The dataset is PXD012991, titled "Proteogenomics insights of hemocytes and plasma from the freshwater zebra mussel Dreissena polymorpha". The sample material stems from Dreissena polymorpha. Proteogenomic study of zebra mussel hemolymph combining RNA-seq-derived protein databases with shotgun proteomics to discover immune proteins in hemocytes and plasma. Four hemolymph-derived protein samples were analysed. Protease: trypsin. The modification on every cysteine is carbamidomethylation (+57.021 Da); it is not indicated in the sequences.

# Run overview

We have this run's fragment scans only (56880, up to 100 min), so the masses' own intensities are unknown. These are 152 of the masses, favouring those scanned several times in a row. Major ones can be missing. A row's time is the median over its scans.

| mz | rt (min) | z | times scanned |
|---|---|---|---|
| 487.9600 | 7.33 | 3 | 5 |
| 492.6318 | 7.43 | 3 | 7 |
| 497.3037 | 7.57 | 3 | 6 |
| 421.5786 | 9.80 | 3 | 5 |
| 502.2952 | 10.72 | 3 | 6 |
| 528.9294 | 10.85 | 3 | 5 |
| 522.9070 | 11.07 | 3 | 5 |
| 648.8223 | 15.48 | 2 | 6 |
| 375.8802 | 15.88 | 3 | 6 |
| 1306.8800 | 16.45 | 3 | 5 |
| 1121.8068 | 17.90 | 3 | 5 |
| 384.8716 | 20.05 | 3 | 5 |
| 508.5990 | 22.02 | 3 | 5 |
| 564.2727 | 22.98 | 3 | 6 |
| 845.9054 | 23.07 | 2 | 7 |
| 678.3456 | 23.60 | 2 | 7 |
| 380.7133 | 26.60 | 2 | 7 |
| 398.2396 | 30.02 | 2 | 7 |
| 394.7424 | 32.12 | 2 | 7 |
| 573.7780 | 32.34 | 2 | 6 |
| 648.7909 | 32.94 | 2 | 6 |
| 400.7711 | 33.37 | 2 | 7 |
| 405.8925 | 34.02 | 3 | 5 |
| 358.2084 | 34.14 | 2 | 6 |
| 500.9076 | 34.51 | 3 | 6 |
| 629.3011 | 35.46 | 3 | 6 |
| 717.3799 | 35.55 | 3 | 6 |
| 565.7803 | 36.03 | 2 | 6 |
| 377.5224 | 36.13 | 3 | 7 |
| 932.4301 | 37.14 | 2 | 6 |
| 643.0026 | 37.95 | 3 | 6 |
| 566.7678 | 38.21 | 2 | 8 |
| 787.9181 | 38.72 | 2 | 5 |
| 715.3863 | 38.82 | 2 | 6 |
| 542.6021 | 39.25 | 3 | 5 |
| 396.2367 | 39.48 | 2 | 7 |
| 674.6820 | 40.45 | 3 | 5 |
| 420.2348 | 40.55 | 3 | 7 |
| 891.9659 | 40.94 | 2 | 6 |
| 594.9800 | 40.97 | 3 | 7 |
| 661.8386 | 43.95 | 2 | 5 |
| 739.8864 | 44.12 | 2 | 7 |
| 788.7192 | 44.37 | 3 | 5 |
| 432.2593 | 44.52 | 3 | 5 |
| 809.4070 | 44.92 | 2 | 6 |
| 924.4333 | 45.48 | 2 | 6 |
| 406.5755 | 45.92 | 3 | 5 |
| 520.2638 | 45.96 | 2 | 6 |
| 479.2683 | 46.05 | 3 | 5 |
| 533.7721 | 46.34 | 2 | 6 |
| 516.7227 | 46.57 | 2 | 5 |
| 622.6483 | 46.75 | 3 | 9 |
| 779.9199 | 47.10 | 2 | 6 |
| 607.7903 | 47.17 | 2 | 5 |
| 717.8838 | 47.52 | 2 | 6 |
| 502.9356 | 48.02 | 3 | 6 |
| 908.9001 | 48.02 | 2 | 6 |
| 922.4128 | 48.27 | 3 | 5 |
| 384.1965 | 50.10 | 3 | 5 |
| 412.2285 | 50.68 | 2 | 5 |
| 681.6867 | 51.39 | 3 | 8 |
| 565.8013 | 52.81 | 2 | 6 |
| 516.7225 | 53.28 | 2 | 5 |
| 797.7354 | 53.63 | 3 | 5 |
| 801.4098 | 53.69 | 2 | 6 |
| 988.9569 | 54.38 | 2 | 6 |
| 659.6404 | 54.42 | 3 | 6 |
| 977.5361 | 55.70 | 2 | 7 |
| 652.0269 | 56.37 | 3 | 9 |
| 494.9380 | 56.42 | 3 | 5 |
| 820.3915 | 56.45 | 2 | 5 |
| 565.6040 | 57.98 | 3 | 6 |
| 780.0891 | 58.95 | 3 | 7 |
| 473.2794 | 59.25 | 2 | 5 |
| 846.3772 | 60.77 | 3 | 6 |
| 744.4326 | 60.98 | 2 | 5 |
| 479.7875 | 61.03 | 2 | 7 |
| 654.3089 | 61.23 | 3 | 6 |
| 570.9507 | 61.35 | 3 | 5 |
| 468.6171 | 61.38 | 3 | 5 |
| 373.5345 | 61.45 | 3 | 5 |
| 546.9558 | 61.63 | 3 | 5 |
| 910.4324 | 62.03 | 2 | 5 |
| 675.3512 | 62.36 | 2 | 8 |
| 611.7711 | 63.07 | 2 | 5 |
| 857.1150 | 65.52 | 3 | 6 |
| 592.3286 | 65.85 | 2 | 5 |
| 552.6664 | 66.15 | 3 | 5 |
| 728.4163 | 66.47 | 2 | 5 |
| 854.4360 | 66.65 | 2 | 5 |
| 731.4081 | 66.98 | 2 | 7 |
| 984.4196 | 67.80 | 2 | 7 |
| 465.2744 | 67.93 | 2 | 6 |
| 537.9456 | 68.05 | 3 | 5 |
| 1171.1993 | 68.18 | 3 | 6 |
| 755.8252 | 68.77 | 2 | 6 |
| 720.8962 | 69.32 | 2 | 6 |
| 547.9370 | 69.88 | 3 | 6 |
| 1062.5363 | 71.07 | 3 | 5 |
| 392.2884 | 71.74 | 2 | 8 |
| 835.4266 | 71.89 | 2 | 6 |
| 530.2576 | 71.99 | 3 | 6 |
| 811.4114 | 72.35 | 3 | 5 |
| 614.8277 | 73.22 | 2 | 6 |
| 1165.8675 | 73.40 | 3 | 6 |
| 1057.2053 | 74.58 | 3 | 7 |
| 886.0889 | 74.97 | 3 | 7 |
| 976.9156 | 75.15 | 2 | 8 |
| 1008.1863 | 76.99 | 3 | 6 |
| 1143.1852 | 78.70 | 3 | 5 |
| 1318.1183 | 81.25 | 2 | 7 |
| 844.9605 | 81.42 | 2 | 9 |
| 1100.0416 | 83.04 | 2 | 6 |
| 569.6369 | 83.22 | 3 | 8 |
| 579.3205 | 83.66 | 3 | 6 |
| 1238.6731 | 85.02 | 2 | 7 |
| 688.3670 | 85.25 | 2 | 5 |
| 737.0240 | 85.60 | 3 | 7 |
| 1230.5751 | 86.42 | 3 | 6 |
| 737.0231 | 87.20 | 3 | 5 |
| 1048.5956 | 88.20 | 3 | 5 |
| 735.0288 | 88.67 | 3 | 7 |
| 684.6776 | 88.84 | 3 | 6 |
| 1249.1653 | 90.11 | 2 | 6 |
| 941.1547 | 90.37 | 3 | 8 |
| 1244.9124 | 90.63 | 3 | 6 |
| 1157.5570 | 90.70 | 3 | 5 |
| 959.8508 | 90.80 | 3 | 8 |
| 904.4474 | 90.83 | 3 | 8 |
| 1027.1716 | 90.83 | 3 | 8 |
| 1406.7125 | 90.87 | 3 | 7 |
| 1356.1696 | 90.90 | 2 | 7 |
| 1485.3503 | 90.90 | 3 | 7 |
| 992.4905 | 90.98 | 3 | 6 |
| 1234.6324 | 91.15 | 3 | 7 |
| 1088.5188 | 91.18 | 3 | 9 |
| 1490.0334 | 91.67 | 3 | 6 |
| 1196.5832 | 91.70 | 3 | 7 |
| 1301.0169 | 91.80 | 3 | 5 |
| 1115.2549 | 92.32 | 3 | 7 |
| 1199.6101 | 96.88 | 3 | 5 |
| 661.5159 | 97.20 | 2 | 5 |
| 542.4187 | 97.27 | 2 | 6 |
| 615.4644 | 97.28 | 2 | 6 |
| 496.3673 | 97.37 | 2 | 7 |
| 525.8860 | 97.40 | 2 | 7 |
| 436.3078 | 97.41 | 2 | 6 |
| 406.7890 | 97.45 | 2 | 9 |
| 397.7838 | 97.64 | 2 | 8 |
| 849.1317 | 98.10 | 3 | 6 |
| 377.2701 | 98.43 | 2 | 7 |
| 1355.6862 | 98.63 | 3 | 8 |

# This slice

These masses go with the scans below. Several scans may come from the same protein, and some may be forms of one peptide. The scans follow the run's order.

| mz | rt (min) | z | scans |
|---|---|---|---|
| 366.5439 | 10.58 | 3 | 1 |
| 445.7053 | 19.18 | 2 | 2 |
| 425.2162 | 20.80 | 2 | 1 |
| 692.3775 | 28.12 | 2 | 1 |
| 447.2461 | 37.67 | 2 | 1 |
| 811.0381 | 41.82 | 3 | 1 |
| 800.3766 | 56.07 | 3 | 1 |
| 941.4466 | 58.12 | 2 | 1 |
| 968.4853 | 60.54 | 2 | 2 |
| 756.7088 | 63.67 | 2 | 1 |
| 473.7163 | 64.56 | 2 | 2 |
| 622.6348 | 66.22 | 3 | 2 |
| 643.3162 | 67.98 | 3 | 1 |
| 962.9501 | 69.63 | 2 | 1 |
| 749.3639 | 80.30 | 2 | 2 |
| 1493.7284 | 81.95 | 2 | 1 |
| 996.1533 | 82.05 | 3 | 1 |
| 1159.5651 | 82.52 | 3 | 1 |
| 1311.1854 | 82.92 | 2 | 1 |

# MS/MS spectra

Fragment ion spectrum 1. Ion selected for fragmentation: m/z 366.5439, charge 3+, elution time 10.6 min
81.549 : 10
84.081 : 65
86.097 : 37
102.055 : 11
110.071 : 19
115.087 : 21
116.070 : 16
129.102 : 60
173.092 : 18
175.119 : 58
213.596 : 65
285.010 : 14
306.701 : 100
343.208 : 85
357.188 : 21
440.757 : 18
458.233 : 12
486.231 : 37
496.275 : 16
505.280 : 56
Sequence: AERELRPAR
Match probability: 0.90
Source protein: ATP synthase subunit gamma (DPMN_016351, A0A9D4N9K0)
Labelled peaks: 86.10 = imm(L/I), 102.06 = imm(E), 173.09 = a2, 175.12 = y1, 306.70 = y5^2, 343.21 = y3, 357.19 = b3, 440.76 = y7-NH3^2, 458.23 = a4, 486.23 = b4, 505.28 = y8-NH3^2

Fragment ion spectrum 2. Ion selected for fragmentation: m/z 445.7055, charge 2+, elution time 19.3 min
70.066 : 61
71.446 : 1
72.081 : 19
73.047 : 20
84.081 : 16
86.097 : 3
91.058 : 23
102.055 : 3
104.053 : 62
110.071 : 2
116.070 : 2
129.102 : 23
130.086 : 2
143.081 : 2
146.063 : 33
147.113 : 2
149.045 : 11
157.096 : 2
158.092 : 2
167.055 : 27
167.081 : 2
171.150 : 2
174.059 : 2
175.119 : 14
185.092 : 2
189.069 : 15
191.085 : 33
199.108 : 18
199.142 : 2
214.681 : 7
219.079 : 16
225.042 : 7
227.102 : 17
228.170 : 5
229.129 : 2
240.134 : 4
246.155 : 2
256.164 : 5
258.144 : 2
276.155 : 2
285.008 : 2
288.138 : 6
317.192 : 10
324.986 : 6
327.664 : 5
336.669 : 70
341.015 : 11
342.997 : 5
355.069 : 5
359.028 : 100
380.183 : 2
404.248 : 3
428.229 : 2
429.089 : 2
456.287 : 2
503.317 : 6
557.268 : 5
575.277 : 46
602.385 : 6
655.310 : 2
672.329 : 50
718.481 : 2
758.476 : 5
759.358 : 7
Sequence: MSPEEAAR
Match probability: 0.99
Source protein: Asl1-like glycosyl hydrolase catalytic domain-containing protein (DPMN_048443, A0A9D4DA12)
Labelled peaks: 70.07 = imm(P), 102.06 = imm(E), 104.05 = imm(M), 143.08 = int. AA, 157.10 = int. SP-CO, 158.09 = y1-NH3, 167.08 = int. SP-H2O, 175.12 = y1, 185.09 = int. SP, 191.09 = a2, 199.11 = int. PE-CO, 219.08 = b2, 227.10 = int. PE, 229.13 = y2-NH3, 246.16 = y2, 288.14 = y5^2, 317.19 = y3, 327.66 = y6-H2O^2, 336.67 = y6^2, 380.18 = y7^2, 428.23 = y4-H2O, 557.27 = y5-H2O, 575.28 = y5, 655.31 = y6-NH3, 672.33 = y6, 759.36 = y7

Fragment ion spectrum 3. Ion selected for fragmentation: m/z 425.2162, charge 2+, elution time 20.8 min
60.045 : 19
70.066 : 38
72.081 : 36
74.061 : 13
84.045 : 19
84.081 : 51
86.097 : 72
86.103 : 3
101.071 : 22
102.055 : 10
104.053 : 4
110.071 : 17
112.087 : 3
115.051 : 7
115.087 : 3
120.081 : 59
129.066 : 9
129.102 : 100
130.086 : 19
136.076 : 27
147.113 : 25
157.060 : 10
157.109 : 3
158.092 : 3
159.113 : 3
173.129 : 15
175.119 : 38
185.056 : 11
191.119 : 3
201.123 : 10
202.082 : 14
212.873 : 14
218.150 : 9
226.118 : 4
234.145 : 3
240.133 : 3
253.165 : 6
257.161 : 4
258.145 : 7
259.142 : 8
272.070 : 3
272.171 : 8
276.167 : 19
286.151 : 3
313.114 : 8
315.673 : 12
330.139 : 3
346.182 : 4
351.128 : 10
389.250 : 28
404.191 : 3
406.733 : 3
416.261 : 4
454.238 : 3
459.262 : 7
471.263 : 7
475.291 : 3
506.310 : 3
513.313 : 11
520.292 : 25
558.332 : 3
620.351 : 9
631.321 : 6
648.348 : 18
Sequence: SNQMLTR
Match probability: 0.99
Source protein: ATP synthase subunit gamma (DPMN_016351, A0A9D4N9K0)
Labelled peaks: 60.05 = a1, 74.06 = imm(T), 84.05 = imm(Q-NH3), 86.10 = imm(L/I), 101.07 = imm(Q), 104.05 = imm(M), 112.09 = imm(R-NH3), 157.11 = y1-H2O, 158.09 = y1-NH3, 175.12 = y1, 185.06 = b2-NH3, 202.08 = b2, 259.14 = y2-NH3, 276.17 = y2, 313.11 = b3-NH3, 315.67 = y5-H2O^2, 330.14 = b3, 346.18 = int. MLT, 389.25 = y3, 520.29 = y4, 631.32 = y5-NH3, 648.35 = y5

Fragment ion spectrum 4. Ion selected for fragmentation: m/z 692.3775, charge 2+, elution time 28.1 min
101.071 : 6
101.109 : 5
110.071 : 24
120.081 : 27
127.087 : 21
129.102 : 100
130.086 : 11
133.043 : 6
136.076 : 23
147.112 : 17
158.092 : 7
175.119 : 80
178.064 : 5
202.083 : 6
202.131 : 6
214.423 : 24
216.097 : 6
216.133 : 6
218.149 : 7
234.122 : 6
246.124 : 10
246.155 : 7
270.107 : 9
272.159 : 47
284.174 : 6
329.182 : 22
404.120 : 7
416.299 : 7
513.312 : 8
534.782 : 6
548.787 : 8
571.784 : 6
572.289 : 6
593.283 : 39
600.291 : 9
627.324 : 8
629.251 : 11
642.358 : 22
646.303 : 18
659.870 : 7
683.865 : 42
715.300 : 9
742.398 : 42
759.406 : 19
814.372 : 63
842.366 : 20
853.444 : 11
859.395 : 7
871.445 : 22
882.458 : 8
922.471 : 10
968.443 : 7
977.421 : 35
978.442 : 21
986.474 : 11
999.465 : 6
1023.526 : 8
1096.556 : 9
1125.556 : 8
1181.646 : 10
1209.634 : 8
Sequence: LKRDEPNGWIR
Match probability: 0.99
Source protein: Asl1-like glycosyl hydrolase catalytic domain-containing protein (DPMN_048443, A0A9D4DA12)
Labelled peaks: 158.09 = y1-NH3, 175.12 = y1, 513.31 = b4, 548.79 = b9^2, 571.78 = y9^2, 572.29 = y9^2 isotope, 627.32 = y10-NH3^2, 642.36 = b5, 683.87 = precursor-NH3^2, 742.40 = y6, 853.44 = b7, 871.45 = y7, 968.44 = y8-H2O, 986.47 = y8, 1096.56 = b9, 1125.56 = y9-NH3, 1181.65 = a10, 1209.63 = b10

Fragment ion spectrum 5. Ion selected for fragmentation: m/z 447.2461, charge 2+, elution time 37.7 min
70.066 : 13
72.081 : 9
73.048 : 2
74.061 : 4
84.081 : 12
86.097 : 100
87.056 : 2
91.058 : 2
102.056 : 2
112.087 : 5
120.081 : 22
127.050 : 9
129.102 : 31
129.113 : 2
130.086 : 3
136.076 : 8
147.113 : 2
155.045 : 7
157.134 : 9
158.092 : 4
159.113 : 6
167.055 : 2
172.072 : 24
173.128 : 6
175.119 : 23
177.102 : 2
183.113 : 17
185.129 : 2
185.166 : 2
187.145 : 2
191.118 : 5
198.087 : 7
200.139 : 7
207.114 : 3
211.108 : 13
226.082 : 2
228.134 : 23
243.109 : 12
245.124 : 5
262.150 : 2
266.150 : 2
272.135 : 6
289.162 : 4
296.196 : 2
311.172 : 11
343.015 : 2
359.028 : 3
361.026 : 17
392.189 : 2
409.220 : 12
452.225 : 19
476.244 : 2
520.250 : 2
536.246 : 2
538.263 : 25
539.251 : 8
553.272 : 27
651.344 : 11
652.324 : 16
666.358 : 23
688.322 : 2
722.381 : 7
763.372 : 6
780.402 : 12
Sequence: LNLTYNR
Match probability: 0.99
Source protein: ATP synthase subunit gamma (DPMN_016351, A0A9D4N9K0)
Labelled peaks: 74.06 = imm(T), 86.10 = imm(L/I), 87.06 = imm(N), 112.09 = imm(R-NH3), 129.11 = imm(R), 136.08 = imm(Y), 158.09 = y1-NH3, 175.12 = y1, 200.14 = a2, 211.11 = b2-NH3, 228.13 = b2, 272.14 = y2-NH3, 289.16 = y2, 452.23 = y3, 536.25 = y4-NH3, 553.27 = y4, 666.36 = y5, 763.37 = y6-NH3, 780.40 = y6

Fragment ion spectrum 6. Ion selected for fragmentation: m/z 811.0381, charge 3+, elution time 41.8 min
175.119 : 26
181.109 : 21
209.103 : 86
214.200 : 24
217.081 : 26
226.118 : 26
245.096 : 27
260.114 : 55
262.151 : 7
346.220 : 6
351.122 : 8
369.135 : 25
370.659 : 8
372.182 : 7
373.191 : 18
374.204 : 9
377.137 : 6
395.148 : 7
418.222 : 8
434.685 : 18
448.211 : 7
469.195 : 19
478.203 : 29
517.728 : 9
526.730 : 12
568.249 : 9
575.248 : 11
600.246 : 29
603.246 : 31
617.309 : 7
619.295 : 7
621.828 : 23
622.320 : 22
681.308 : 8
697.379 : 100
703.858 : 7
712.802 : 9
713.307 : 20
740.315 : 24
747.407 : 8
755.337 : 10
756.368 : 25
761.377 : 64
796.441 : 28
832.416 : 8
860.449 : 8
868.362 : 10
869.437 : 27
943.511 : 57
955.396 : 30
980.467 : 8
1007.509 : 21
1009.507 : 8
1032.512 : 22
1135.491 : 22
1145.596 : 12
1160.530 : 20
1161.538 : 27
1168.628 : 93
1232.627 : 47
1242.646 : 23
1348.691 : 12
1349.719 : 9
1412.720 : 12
Sequence: HACPHHQSPM[+15.9949]PQFVPM[+15.9949]VWGR
Match probability: 0.99
Source protein: Asl1-like glycosyl hydrolase catalytic domain-containing protein (DPMN_048443, A0A9D4DA12)
Labelled peaks: 175.12 = y1, 181.11 = a2, 209.10 = b2, 351.12 = b3-H2O, 369.14 = b3, 370.66 = b6^2, 373.19 = int. PQF, 395.15 = int. CPH, 418.22 = y3, 434.69 = b7^2, 469.20 = b8-H2O^2, 478.20 = b8^2, 517.73 = b9-H2O^2, 526.73 = b9^2, 575.25 = a5, 600.25 = b10^2, 603.25 = b5, 697.38 = y6-CH4SO, 712.80 = b12^2, 740.32 = b6, 761.38 = y6, 860.45 = y7, 868.36 = b7, 943.51 = y8-CH4SO, 955.40 = b8, 1007.51 = y8, 1135.49 = b10-CH4SO, 1168.63 = y10-CH4SO, 1232.63 = y10, 1412.72 = y12-CH4SO

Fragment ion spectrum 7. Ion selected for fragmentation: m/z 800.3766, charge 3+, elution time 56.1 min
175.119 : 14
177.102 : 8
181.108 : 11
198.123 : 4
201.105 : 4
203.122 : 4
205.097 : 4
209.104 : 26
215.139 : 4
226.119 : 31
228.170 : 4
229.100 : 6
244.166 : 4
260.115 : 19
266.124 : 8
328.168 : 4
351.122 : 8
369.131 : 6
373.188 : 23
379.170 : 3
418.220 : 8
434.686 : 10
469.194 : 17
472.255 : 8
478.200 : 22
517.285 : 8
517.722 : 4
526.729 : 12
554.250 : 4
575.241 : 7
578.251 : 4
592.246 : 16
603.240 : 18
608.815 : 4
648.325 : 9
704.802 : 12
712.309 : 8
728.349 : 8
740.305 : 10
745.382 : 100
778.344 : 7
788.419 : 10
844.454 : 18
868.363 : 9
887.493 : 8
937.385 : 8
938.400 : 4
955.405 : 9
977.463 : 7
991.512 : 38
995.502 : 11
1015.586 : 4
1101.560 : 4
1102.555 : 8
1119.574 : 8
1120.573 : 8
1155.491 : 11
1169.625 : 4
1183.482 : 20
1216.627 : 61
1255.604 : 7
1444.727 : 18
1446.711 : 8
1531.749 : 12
Relative to scan 6, this peptide measures about 31.98 Da lighter. The peaks in common include scan 6's b6, b7, b7^2, b8, b8^2, b9^2, y1 and y3.
Sequence: HACPHHQSPMPQFVPMVWGR
Match probability: 0.99
Source protein: Asl1-like glycosyl hydrolase catalytic domain-containing protein (DPMN_048443, A0A9D4DA12)
Labelled peaks: 175.12 = y1, 181.11 = a2, 198.12 = int. PQ-CO, 201.11 = int. PM-CO, 209.10 = b2, 226.12 = int. PQ, 229.10 = int. PM, 266.12 = int. HQ, 328.17 = int. VPM, 351.12 = b3-H2O, 369.13 = b3, 373.19 = y6^2, 418.22 = y3, 434.69 = b7^2, 469.19 = b8-H2O^2, 472.26 = int. PQFV, 478.20 = b8^2, 517.29 = y4, 517.72 = b9-H2O^2, 526.73 = b9^2, 592.25 = b10^2, 603.24 = b5, 608.82 = y10^2, 648.33 = y5, 704.80 = b12^2, 712.31 = a6, 728.35 = y6-NH3, 740.31 = b6, 745.38 = y6, 778.34 = b13^2, 844.45 = y7, 868.36 = b7, 937.39 = b8-H2O, 955.41 = b8, 991.51 = y8, 1102.56 = y9-NH3, 1119.57 = y9, 1120.57 = y9 isotope, 1155.49 = a10, 1183.48 = b10, 1216.63 = y10, 1444.73 = y12, 1531.75 = y13

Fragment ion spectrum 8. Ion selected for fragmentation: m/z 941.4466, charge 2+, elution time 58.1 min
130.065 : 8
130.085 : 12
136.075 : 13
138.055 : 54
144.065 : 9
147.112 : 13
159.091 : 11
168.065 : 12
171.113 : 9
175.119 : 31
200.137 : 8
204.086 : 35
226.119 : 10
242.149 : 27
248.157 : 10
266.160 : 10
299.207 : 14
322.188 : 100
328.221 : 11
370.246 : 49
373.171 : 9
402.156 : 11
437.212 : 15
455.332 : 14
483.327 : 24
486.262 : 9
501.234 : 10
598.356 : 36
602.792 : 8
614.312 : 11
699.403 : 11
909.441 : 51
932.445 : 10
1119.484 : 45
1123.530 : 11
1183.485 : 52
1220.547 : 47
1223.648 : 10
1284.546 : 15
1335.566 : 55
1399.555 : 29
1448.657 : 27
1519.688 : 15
Sequence: KGLAIDTPNLM[+15.9949]CDDFR
Match probability: 0.99
Source protein: Asl1-like glycosyl hydrolase catalytic domain-containing protein (DPMN_048443, A0A9D4DA12)
Labelled peaks: 175.12 = y1, 242.15 = int. GLA, 299.21 = b3, 322.19 = y2, 370.25 = b4, 437.21 = y3, 455.33 = a5, 483.33 = b5, 598.36 = b6, 699.40 = b7, 909.44 = precursor-CH4SO^2, 932.45 = precursor-H2O^2, 1119.48 = y9-CH4SO, 1183.49 = y9, 1284.55 = y10, 1335.57 = y11-CH4SO, 1399.56 = y11, 1519.69 = y13-CH4SO

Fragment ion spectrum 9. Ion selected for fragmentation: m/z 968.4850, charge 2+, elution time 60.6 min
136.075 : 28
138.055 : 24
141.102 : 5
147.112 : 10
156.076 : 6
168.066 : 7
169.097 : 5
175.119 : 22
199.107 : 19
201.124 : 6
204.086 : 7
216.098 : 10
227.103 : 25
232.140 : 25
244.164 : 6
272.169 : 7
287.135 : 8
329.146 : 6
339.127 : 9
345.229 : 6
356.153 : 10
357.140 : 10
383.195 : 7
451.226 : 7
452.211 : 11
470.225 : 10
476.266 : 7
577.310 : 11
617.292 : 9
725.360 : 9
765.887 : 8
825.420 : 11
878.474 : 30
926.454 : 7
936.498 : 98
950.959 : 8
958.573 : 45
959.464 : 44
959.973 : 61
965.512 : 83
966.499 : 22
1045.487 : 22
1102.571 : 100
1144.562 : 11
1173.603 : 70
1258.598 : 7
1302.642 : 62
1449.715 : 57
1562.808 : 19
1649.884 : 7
Sequence: QSASLFEAHSSTLTMIGR
Match probability: 0.99
Source protein: Asl1-like glycosyl hydrolase catalytic domain-containing protein (DPMN_048443, A0A9D4DA12)
Labelled peaks: 175.12 = y1, 201.12 = int. SL, 216.10 = b2, 232.14 = y2, 287.14 = b3, 345.23 = y3, 356.15 = b4-H2O, 357.14 = b4-NH3, 470.23 = b5-NH3, 476.27 = y4, 577.31 = y5, 617.29 = b6-NH3, 725.36 = y13^2, 825.42 = y15^2, 878.47 = y8, 959.97 = precursor-NH3^2, 965.51 = y9, 1102.57 = y10, 1173.60 = y11, 1302.64 = y12, 1449.72 = y13, 1562.81 = y14

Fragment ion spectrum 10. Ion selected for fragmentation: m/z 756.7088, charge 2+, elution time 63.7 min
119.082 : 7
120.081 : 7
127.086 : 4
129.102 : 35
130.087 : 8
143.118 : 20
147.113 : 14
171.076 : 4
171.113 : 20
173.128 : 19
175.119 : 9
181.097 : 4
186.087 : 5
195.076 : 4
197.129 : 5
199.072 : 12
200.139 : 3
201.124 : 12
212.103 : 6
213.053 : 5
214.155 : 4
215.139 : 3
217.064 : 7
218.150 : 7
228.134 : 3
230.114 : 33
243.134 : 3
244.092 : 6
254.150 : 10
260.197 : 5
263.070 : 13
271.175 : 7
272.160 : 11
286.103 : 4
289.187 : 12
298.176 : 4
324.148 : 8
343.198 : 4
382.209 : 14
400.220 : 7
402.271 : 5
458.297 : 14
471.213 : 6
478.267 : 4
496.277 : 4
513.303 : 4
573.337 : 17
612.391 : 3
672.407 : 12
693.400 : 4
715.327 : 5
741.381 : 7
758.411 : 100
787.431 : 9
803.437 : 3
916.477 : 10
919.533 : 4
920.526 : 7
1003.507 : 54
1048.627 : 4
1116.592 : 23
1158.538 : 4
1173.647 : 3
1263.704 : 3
Sequence: unknown

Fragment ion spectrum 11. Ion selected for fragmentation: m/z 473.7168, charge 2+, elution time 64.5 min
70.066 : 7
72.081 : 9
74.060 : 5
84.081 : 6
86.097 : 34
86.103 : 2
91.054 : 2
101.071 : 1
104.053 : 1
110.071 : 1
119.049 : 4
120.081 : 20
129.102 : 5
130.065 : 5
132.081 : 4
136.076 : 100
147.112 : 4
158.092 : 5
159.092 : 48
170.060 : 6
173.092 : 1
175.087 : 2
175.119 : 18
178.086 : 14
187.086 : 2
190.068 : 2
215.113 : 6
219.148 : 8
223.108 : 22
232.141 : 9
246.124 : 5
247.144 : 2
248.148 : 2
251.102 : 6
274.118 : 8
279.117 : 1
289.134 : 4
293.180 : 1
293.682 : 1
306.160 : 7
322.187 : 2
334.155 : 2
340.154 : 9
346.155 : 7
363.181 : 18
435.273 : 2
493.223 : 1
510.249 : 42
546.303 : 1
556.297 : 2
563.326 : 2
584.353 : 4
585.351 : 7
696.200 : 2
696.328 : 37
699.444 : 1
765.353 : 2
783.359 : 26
Sequence: YSWFMGR
Match probability: 0.99
Source protein: Asl1-like glycosyl hydrolase catalytic domain-containing protein (DPMN_048443, A0A9D4DA12)
Labelled peaks: 104.05 = imm(M), 120.08 = imm(F), 136.08 = imm(Y), 158.09 = y1-NH3, 159.09 = imm(W), 175.12 = y1, 215.11 = y2-NH3, 223.11 = a2, 232.14 = y2, 246.12 = int. SW-CO, 251.10 = b2, 274.12 = int. SW, 279.12 = int. FM, 306.16 = int. WF-CO, 334.16 = int. WF, 340.15 = y5-NH3^2, 346.16 = y3-NH3, 363.18 = y3, 493.22 = y4-NH3, 510.25 = y4, 696.33 = y5, 765.35 = y6-H2O, 783.36 = y6

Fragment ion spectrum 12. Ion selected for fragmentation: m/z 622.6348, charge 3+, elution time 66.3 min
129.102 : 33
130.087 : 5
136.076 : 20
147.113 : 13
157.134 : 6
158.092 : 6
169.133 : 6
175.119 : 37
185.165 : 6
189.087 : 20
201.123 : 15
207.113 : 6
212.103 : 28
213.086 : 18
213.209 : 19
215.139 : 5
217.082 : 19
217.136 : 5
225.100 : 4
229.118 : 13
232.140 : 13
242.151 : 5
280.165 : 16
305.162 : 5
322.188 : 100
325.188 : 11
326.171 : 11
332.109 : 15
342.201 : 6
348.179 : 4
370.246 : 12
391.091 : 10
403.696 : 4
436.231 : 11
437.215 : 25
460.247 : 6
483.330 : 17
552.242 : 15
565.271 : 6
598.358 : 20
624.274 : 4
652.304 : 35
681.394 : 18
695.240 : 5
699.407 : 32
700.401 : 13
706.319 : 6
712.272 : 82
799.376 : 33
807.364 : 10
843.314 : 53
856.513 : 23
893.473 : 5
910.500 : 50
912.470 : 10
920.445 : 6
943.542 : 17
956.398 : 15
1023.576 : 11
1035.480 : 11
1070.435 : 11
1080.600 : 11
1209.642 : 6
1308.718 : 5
Against scan 8, this peptide measures about 16.00 Da lighter. Recurring here: that scan's b4, b5, b6, b7, y1, y2 and y3.
Sequence: KGLAIDTPNLMCDDFR
Match probability: 0.99
Source protein: Asl1-like glycosyl hydrolase catalytic domain-containing protein (DPMN_048443, A0A9D4DA12)
Labelled peaks: 158.09 = y1-NH3, 175.12 = y1, 189.09 = int. DT-CO, 201.12 = int. ID-CO, 212.10 = int. PN, 217.08 = int. DT, 229.12 = int. ID, 242.15 = int. GLA, 305.16 = y2-NH3, 322.19 = y2, 325.19 = int. PNL, 370.25 = b4, 391.09 = int. CDD, 437.22 = y3, 483.33 = b5, 552.24 = y4, 598.36 = b6, 681.39 = b7-H2O, 695.24 = y5-NH3, 699.41 = b7, 712.27 = y5, 843.31 = y6, 893.47 = b9-NH3, 910.50 = b9, 956.40 = y7, 1023.58 = b10, 1070.44 = y8

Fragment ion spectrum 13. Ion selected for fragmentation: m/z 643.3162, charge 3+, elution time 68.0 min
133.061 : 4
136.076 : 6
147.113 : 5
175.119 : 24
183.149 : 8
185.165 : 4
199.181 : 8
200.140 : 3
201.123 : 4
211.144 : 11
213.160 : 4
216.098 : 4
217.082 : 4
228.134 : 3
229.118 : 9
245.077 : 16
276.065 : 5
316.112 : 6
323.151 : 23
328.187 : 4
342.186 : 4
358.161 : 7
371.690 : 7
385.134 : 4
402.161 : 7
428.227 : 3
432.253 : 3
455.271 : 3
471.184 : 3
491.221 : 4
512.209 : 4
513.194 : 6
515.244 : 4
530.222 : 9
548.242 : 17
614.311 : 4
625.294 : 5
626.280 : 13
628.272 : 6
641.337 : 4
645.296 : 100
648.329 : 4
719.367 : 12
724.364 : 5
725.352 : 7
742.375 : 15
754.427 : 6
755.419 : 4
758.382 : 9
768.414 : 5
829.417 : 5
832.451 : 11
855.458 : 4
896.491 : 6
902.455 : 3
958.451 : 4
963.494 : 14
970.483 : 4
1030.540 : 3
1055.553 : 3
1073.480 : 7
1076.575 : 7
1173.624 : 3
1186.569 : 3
Sequence: QSDAQIVIDEALPGSNDR
Match probability: 0.99
Source protein: K Homology domain-containing protein (DPMN_115879, A0A9D4QTD2)
Labelled peaks: 175.12 = y1, 183.15 = int. LP-CO, 185.17 = int. IV-CO, 201.12 = int. ID-CO, 211.14 = int. LP, 213.16 = int. IV, 216.10 = b2, 217.08 = int. DE-CO, 229.12 = int. ID, 245.08 = int. DE, 316.11 = int. DEA, 323.15 = y6^2, 328.19 = int. VID, 358.16 = int. IDE, 385.13 = b4-NH3, 402.16 = b4, 471.18 = int. PGSND, 491.22 = y4, 512.21 = b5-H2O, 513.19 = b5-NH3, 530.22 = b5, 548.24 = y5, 625.29 = b6-H2O, 626.28 = b6-NH3, 628.27 = y6-NH3, 645.30 = y6, 724.36 = b7-H2O, 725.35 = b7-NH3, 742.38 = b7, 758.38 = y7, 829.42 = y8, 855.46 = b8, 958.45 = y9, 970.48 = b9, 1073.48 = y10, 1186.57 = y11

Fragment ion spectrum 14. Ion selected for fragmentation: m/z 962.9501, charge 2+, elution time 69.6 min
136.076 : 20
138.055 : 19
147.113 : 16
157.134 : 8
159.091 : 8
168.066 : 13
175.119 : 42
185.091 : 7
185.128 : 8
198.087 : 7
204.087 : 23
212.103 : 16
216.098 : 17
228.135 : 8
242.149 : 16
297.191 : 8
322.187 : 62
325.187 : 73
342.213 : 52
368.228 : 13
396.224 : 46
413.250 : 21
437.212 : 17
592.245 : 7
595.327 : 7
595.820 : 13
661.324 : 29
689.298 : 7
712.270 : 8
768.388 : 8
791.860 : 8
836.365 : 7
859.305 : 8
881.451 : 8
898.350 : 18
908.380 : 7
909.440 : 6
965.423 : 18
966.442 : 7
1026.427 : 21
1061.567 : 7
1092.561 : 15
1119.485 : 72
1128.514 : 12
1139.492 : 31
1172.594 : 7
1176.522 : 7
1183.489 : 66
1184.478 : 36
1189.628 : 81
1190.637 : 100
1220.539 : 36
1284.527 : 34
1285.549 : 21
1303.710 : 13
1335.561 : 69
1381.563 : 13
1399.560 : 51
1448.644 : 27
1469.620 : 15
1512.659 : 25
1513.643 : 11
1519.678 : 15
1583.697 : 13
Relative to scan 8, this peptide measures about 43.01 Da heavier. The peaks in common include that scan's y1, y2, y3, y9, y10 and y11. Moved by the same mass: that scan's b3 to 342.21, b4 to 413.25.
Sequence: K[+43.0058]GLAIDTPNLM[+15.9949]CDDFR
Match probability: 0.90
Source protein: Asl1-like glycosyl hydrolase catalytic domain-containing protein (DPMN_048443, A0A9D4DA12)
Labelled peaks: 175.12 = y1, 212.10 = b2-NH3, 242.15 = int. GLA, 322.19 = y2, 325.19 = b3-NH3, 342.21 = b3, 396.22 = b4-NH3, 413.25 = b4, 437.21 = y3, 592.25 = y9^2, 712.27 = y5, 859.31 = y6, 1119.49 = y9-CH4SO, 1183.49 = y9, 1220.54 = y10-CH4SO, 1284.53 = y10, 1335.56 = y11-CH4SO, 1381.56 = y11-H2O, 1399.56 = y11, 1448.64 = y12-CH4SO, 1512.66 = y12, 1519.68 = y13-CH4SO, 1583.70 = y13

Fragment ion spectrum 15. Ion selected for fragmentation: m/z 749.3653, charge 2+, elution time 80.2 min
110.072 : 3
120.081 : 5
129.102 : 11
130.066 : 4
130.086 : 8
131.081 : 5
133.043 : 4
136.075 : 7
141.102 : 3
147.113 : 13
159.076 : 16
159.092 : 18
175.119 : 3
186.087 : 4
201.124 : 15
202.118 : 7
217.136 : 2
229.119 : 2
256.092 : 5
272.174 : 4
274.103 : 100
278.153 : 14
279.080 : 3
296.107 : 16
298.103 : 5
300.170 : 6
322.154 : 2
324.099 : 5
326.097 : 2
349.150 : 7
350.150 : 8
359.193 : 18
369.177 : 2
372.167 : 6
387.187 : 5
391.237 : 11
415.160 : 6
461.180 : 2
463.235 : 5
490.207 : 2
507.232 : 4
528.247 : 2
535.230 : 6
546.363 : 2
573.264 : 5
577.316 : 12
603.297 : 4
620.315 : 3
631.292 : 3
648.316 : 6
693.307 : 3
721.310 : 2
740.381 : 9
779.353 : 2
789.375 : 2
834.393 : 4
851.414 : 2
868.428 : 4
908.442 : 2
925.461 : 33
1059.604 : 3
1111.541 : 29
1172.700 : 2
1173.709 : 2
Sequence: TGDIWGQYWLMK
Match probability: 0.99
Source protein: Asl1-like glycosyl hydrolase catalytic domain-containing protein (DPMN_048443, A0A9D4DA12)
Labelled peaks: 129.10 = y1-H2O, 130.09 = y1-NH3, 131.08 = a2, 136.08 = imm(Y), 147.11 = y1, 159.08 = b2, 159.09 = imm(W), 186.09 = int. GQ, 201.12 = int. DI-CO, 229.12 = int. DI, 256.09 = b3-H2O, 272.17 = int. IW-CO, 274.10 = b3, 278.15 = y2, 300.17 = int. IW, 322.15 = int. YW-CO, 349.15 = int. GQY, 350.15 = int. YW, 359.19 = a4, 369.18 = b4-H2O, 372.17 = int. WGQ, 387.19 = b4, 391.24 = y3, 463.24 = y7^2, 535.23 = int. WGQY, 573.26 = b5, 577.32 = y4, 740.38 = y5, 851.41 = y6-NH3, 925.46 = y7, 1111.54 = y8

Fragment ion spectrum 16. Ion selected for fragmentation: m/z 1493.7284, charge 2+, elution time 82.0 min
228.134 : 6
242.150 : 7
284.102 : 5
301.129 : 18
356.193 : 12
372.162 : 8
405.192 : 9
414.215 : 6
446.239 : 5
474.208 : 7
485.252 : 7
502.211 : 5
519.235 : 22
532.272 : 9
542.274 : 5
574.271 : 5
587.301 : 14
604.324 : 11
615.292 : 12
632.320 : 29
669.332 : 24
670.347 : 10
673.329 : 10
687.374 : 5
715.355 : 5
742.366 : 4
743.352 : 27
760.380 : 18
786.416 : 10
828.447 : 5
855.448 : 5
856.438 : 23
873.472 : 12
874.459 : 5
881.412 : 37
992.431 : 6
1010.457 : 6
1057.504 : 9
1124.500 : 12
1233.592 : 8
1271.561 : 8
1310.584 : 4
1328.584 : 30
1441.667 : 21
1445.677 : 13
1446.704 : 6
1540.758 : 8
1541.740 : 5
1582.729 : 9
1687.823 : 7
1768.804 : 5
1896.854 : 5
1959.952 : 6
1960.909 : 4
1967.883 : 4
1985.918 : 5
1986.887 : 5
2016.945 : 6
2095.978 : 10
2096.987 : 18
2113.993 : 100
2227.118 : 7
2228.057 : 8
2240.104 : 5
Sequence: FAWNIQIPGGSQFVLGFNEPDHGEQAK
Match probability: 0.99
Source protein: Asl1-like glycosyl hydrolase catalytic domain-containing protein (DPMN_048443, A0A9D4DA12)
Labelled peaks: 228.13 = int. NI, 242.15 = int. IQ, 301.13 = int. WN, 356.19 = int. NIQ, 405.19 = b3, 414.22 = int. WNI, 485.25 = int. AWNI, 502.21 = b4-NH3, 519.24 = b4, 532.27 = y5, 542.27 = int. WNIQ, 604.32 = a5, 615.29 = b5-NH3, 632.32 = b5, 669.33 = y6, 742.37 = b6-H2O, 743.35 = b6-NH3, 760.38 = b6, 855.45 = b7-H2O, 856.44 = b7-NH3, 873.47 = b7, 881.41 = y8, 992.43 = y9-H2O, 1010.46 = y9, 1057.50 = y20^2, 1124.50 = y10, 1271.56 = y11, 1310.58 = y12-H2O, 1328.58 = y12, 1441.67 = y13, 1446.70 = b13, 1540.76 = y14, 1687.82 = y15, 2016.95 = y19, 2095.98 = y20-H2O, 2096.99 = y20-NH3, 2113.99 = y20

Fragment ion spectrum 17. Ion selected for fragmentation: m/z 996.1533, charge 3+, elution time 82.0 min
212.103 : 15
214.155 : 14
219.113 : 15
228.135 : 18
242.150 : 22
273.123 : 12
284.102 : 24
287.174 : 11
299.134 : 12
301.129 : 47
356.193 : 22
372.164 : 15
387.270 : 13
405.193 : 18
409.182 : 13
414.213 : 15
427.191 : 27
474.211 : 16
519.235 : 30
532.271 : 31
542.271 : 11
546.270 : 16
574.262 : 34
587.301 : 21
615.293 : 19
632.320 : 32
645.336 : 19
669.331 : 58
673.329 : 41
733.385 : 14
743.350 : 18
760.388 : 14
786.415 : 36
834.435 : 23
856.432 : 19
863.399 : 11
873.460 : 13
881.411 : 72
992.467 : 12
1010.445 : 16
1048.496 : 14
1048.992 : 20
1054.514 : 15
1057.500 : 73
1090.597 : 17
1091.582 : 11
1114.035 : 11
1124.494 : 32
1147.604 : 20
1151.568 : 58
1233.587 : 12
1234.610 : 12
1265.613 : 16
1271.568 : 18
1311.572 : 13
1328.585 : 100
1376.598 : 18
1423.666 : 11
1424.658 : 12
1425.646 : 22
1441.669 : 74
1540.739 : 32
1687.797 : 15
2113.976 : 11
Same neutral mass as scan 16, at another charge and at about the same time. Shared peaks include scan 16's y10, y11, y12, y13, y14, y15, y20 and y20^2.
Sequence: FAWNIQIPGGSQFVLGFNEPDHGEQAK
Match probability: 0.99
Source protein: Asl1-like glycosyl hydrolase catalytic domain-containing protein (DPMN_048443, A0A9D4DA12)
Labelled peaks: 212.10 = int. PGG, 214.16 = int. IQ-CO, 219.11 = b2, 228.14 = int. NI, 242.15 = int. IQ, 299.13 = int. PGGS, 301.13 = int. WN, 356.19 = int. NIQ, 372.16 = int. AWN, 405.19 = b3, 414.21 = int. WNI, 427.19 = int. PGGSQ, 519.24 = b4, 532.27 = y5, 542.27 = int. WNIQ, 574.26 = int. PGGSQF, 615.29 = b5-NH3, 632.32 = b5, 669.33 = y6, 743.35 = b6-NH3, 856.43 = b7-NH3, 863.40 = y8-H2O, 873.46 = b7, 881.41 = y8, 1010.45 = y9, 1048.50 = y20-H2O^2, 1048.99 = y20-NH3^2, 1057.50 = y20^2, 1114.04 = y21^2, 1124.49 = y10, 1234.61 = y23^2, 1271.57 = y11, 1328.59 = y12, 1423.67 = y13-H2O, 1424.66 = y13-H2O isotope, 1441.67 = y13, 1540.74 = y14, 1687.80 = y15, 2113.98 = y20

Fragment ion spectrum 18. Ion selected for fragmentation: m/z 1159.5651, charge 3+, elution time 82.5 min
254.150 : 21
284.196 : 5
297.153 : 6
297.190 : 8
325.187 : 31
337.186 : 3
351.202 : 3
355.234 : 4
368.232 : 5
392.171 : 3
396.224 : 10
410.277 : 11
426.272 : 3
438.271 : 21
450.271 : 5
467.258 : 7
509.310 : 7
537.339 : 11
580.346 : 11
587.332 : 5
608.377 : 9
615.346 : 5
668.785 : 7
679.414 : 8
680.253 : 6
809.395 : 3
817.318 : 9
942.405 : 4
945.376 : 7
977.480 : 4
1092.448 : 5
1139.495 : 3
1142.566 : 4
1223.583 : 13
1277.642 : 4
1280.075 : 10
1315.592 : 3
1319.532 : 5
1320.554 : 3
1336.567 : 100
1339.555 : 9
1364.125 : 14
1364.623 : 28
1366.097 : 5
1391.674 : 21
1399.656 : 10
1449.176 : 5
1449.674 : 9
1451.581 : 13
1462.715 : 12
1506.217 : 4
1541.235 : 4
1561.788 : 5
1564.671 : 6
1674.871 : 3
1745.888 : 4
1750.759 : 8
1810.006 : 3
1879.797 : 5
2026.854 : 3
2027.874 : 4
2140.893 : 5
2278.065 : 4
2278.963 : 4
Sequence: AAPGVALVAPAPALHNFEWLDPFFQHCQGCR
Match probability: 0.99
Source protein: Asl1-like glycosyl hydrolase catalytic domain-containing protein (DPMN_048443, A0A9D4DA12)
Labelled peaks: 254.15 = int. PGV, 284.20 = int. VAL, 297.15 = b4, 325.19 = int. APGV, 337.19 = int. APAP, 355.23 = int. ALVA, 392.17 = y3, 396.22 = b5, 438.27 = int. PGVAL, 450.27 = int. PAPAL, 467.26 = b6, 537.34 = int. PGVALV, 580.35 = b7, 587.33 = int. PAPALH, 668.79 = y10^2, 679.41 = b8, 680.25 = y5, 817.32 = y6, 945.38 = y7, 1092.45 = y8, 1139.50 = y17^2, 1280.08 = y20^2, 1315.59 = y21^2, 1319.53 = y10-NH3, 1336.57 = y10, 1364.13 = y22^2, 1364.62 = y22^2 isotope, 1399.66 = y23^2, 1449.18 = y24^2, 1449.67 = y24^2 isotope, 1451.58 = y11, 1541.24 = y26^2, 1564.67 = y12, 1750.76 = y13, 1879.80 = y14, 2026.85 = y15, 2140.89 = y16

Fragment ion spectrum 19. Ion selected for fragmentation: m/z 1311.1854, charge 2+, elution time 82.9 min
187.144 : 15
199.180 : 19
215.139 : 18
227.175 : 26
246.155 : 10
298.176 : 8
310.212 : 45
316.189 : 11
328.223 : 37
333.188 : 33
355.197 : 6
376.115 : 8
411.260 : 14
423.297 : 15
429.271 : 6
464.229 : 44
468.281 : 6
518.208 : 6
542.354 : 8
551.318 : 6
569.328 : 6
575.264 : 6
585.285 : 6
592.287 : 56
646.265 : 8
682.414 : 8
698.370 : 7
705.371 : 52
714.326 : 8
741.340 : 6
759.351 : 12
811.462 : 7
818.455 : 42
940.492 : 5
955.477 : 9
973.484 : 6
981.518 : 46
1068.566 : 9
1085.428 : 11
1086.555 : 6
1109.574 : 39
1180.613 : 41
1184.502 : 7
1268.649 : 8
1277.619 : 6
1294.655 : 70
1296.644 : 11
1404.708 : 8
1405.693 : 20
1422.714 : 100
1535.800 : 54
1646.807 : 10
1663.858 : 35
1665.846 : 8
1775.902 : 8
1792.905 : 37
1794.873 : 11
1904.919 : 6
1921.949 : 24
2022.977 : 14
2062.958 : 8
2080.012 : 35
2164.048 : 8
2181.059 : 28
Sequence: IITITGTEEQIQNAQYLLQMSAR
Match probability: 0.99
Source protein: K Homology domain-containing protein (DPMN_115879, A0A9D4QTD2)
Labelled peaks: 187.14 = int. IT-CO, 199.18 = a2, 215.14 = int. IT, 227.18 = b2, 246.16 = y2, 298.18 = int. TIT-H2O, 310.21 = b3-H2O, 316.19 = int. TIT, 328.22 = b3, 333.19 = y3, 423.30 = b4-H2O, 429.27 = int. ITIT, 464.23 = y4, 542.35 = b5, 575.26 = y5-NH3, 592.29 = y5, 682.41 = b7-H2O, 705.37 = y6, 811.46 = b8-H2O, 818.46 = y7, 940.49 = b9-H2O, 981.52 = y8, 1068.57 = b10-H2O, 1109.57 = y9, 1180.61 = y10, 1277.62 = y11-NH3, 1294.66 = y11, 1404.71 = y12-H2O, 1405.69 = y12-NH3, 1422.71 = y12, 1535.80 = y13, 1663.86 = y14, 1792.91 = y15, 1904.92 = y16-NH3, 1921.95 = y16, 2022.98 = y17, 2080.01 = y18, 2164.05 = y19-NH3, 2181.06 = y19

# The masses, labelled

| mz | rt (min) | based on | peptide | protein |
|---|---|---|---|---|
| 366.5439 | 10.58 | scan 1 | AERELRPAR | ATP synthase subunit gamma (A0A9D4N9K0) |
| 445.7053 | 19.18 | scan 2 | MSPEEAAR | Asl1-like glycosyl hydrolase catalytic domain-containing protein (A0A9D4DA12) |
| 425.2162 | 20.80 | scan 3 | SNQMLTR | ATP synthase subunit gamma (A0A9D4N9K0) |
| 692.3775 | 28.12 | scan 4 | LKRDEPNGWIR | Asl1-like glycosyl hydrolase catalytic domain-containing protein (A0A9D4DA12) |
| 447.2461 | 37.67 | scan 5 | LNLTYNR | ATP synthase subunit gamma (A0A9D4N9K0) |
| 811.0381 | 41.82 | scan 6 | HACPHHQSPM[+15.9949]PQFVPM[+15.9949]VWGR | Asl1-like glycosyl hydrolase catalytic domain-containing protein (A0A9D4DA12) |
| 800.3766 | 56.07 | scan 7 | HACPHHQSPMPQFVPMVWGR | Asl1-like glycosyl hydrolase catalytic domain-containing protein (A0A9D4DA12) |
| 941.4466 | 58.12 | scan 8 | KGLAIDTPNLM[+15.9949]CDDFR | Asl1-like glycosyl hydrolase catalytic domain-containing protein (A0A9D4DA12) |
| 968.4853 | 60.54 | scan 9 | QSASLFEAHSSTLTMIGR | Asl1-like glycosyl hydrolase catalytic domain-containing protein (A0A9D4DA12) |
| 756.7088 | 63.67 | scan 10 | unknown | - |
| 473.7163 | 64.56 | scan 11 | YSWFMGR | Asl1-like glycosyl hydrolase catalytic domain-containing protein (A0A9D4DA12) |
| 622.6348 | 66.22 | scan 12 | KGLAIDTPNLMCDDFR | Asl1-like glycosyl hydrolase catalytic domain-containing protein (A0A9D4DA12) |
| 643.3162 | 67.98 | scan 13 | QSDAQIVIDEALPGSNDR | K Homology domain-containing protein (A0A9D4QTD2) |
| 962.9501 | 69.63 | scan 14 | K[+43.0058]GLAIDTPNLM[+15.9949]CDDFR | Asl1-like glycosyl hydrolase catalytic domain-containing protein (A0A9D4DA12) |
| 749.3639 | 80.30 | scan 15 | TGDIWGQYWLMK | Asl1-like glycosyl hydrolase catalytic domain-containing protein (A0A9D4DA12) |
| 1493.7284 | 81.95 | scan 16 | FAWNIQIPGGSQFVLGFNEPDHGEQAK | Asl1-like glycosyl hydrolase catalytic domain-containing protein (A0A9D4DA12) |
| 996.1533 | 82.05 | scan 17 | FAWNIQIPGGSQFVLGFNEPDHGEQAK | Asl1-like glycosyl hydrolase catalytic domain-containing protein (A0A9D4DA12) |
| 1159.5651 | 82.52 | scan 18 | AAPGVALVAPAPALHNFEWLDPFFQHCQGCR | Asl1-like glycosyl hydrolase catalytic domain-containing protein (A0A9D4DA12) |
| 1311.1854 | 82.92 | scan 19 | IITITGTEEQIQNAQYLLQMSAR | K Homology domain-containing protein (A0A9D4QTD2) |

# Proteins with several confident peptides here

- Scans 1, 3 and 5: 3 peptides of ATP synthase subunit gamma (DPMN_016351, A0A9D4N9K0). These scans cover residues 53-61, 129-135 and 263-269 of its 289 residues.
- Scans 2, 4, 6, 7, 8, 9, 11, 12, 14, 15, 16, 17 and 18: 9 peptides of Asl1-like glycosyl hydrolase catalytic domain-containing protein (DPMN_048443, A0A9D4DA12). These scans cover residues 22-37, 57-76, 78-112, 120-150, 191-202 and 217-252 of its 257 residues.
- Scans 13 and 19: 2 peptides of K Homology domain-containing protein (DPMN_115879, A0A9D4QTD2). These scans cover residues 144-184 of its 195 residues.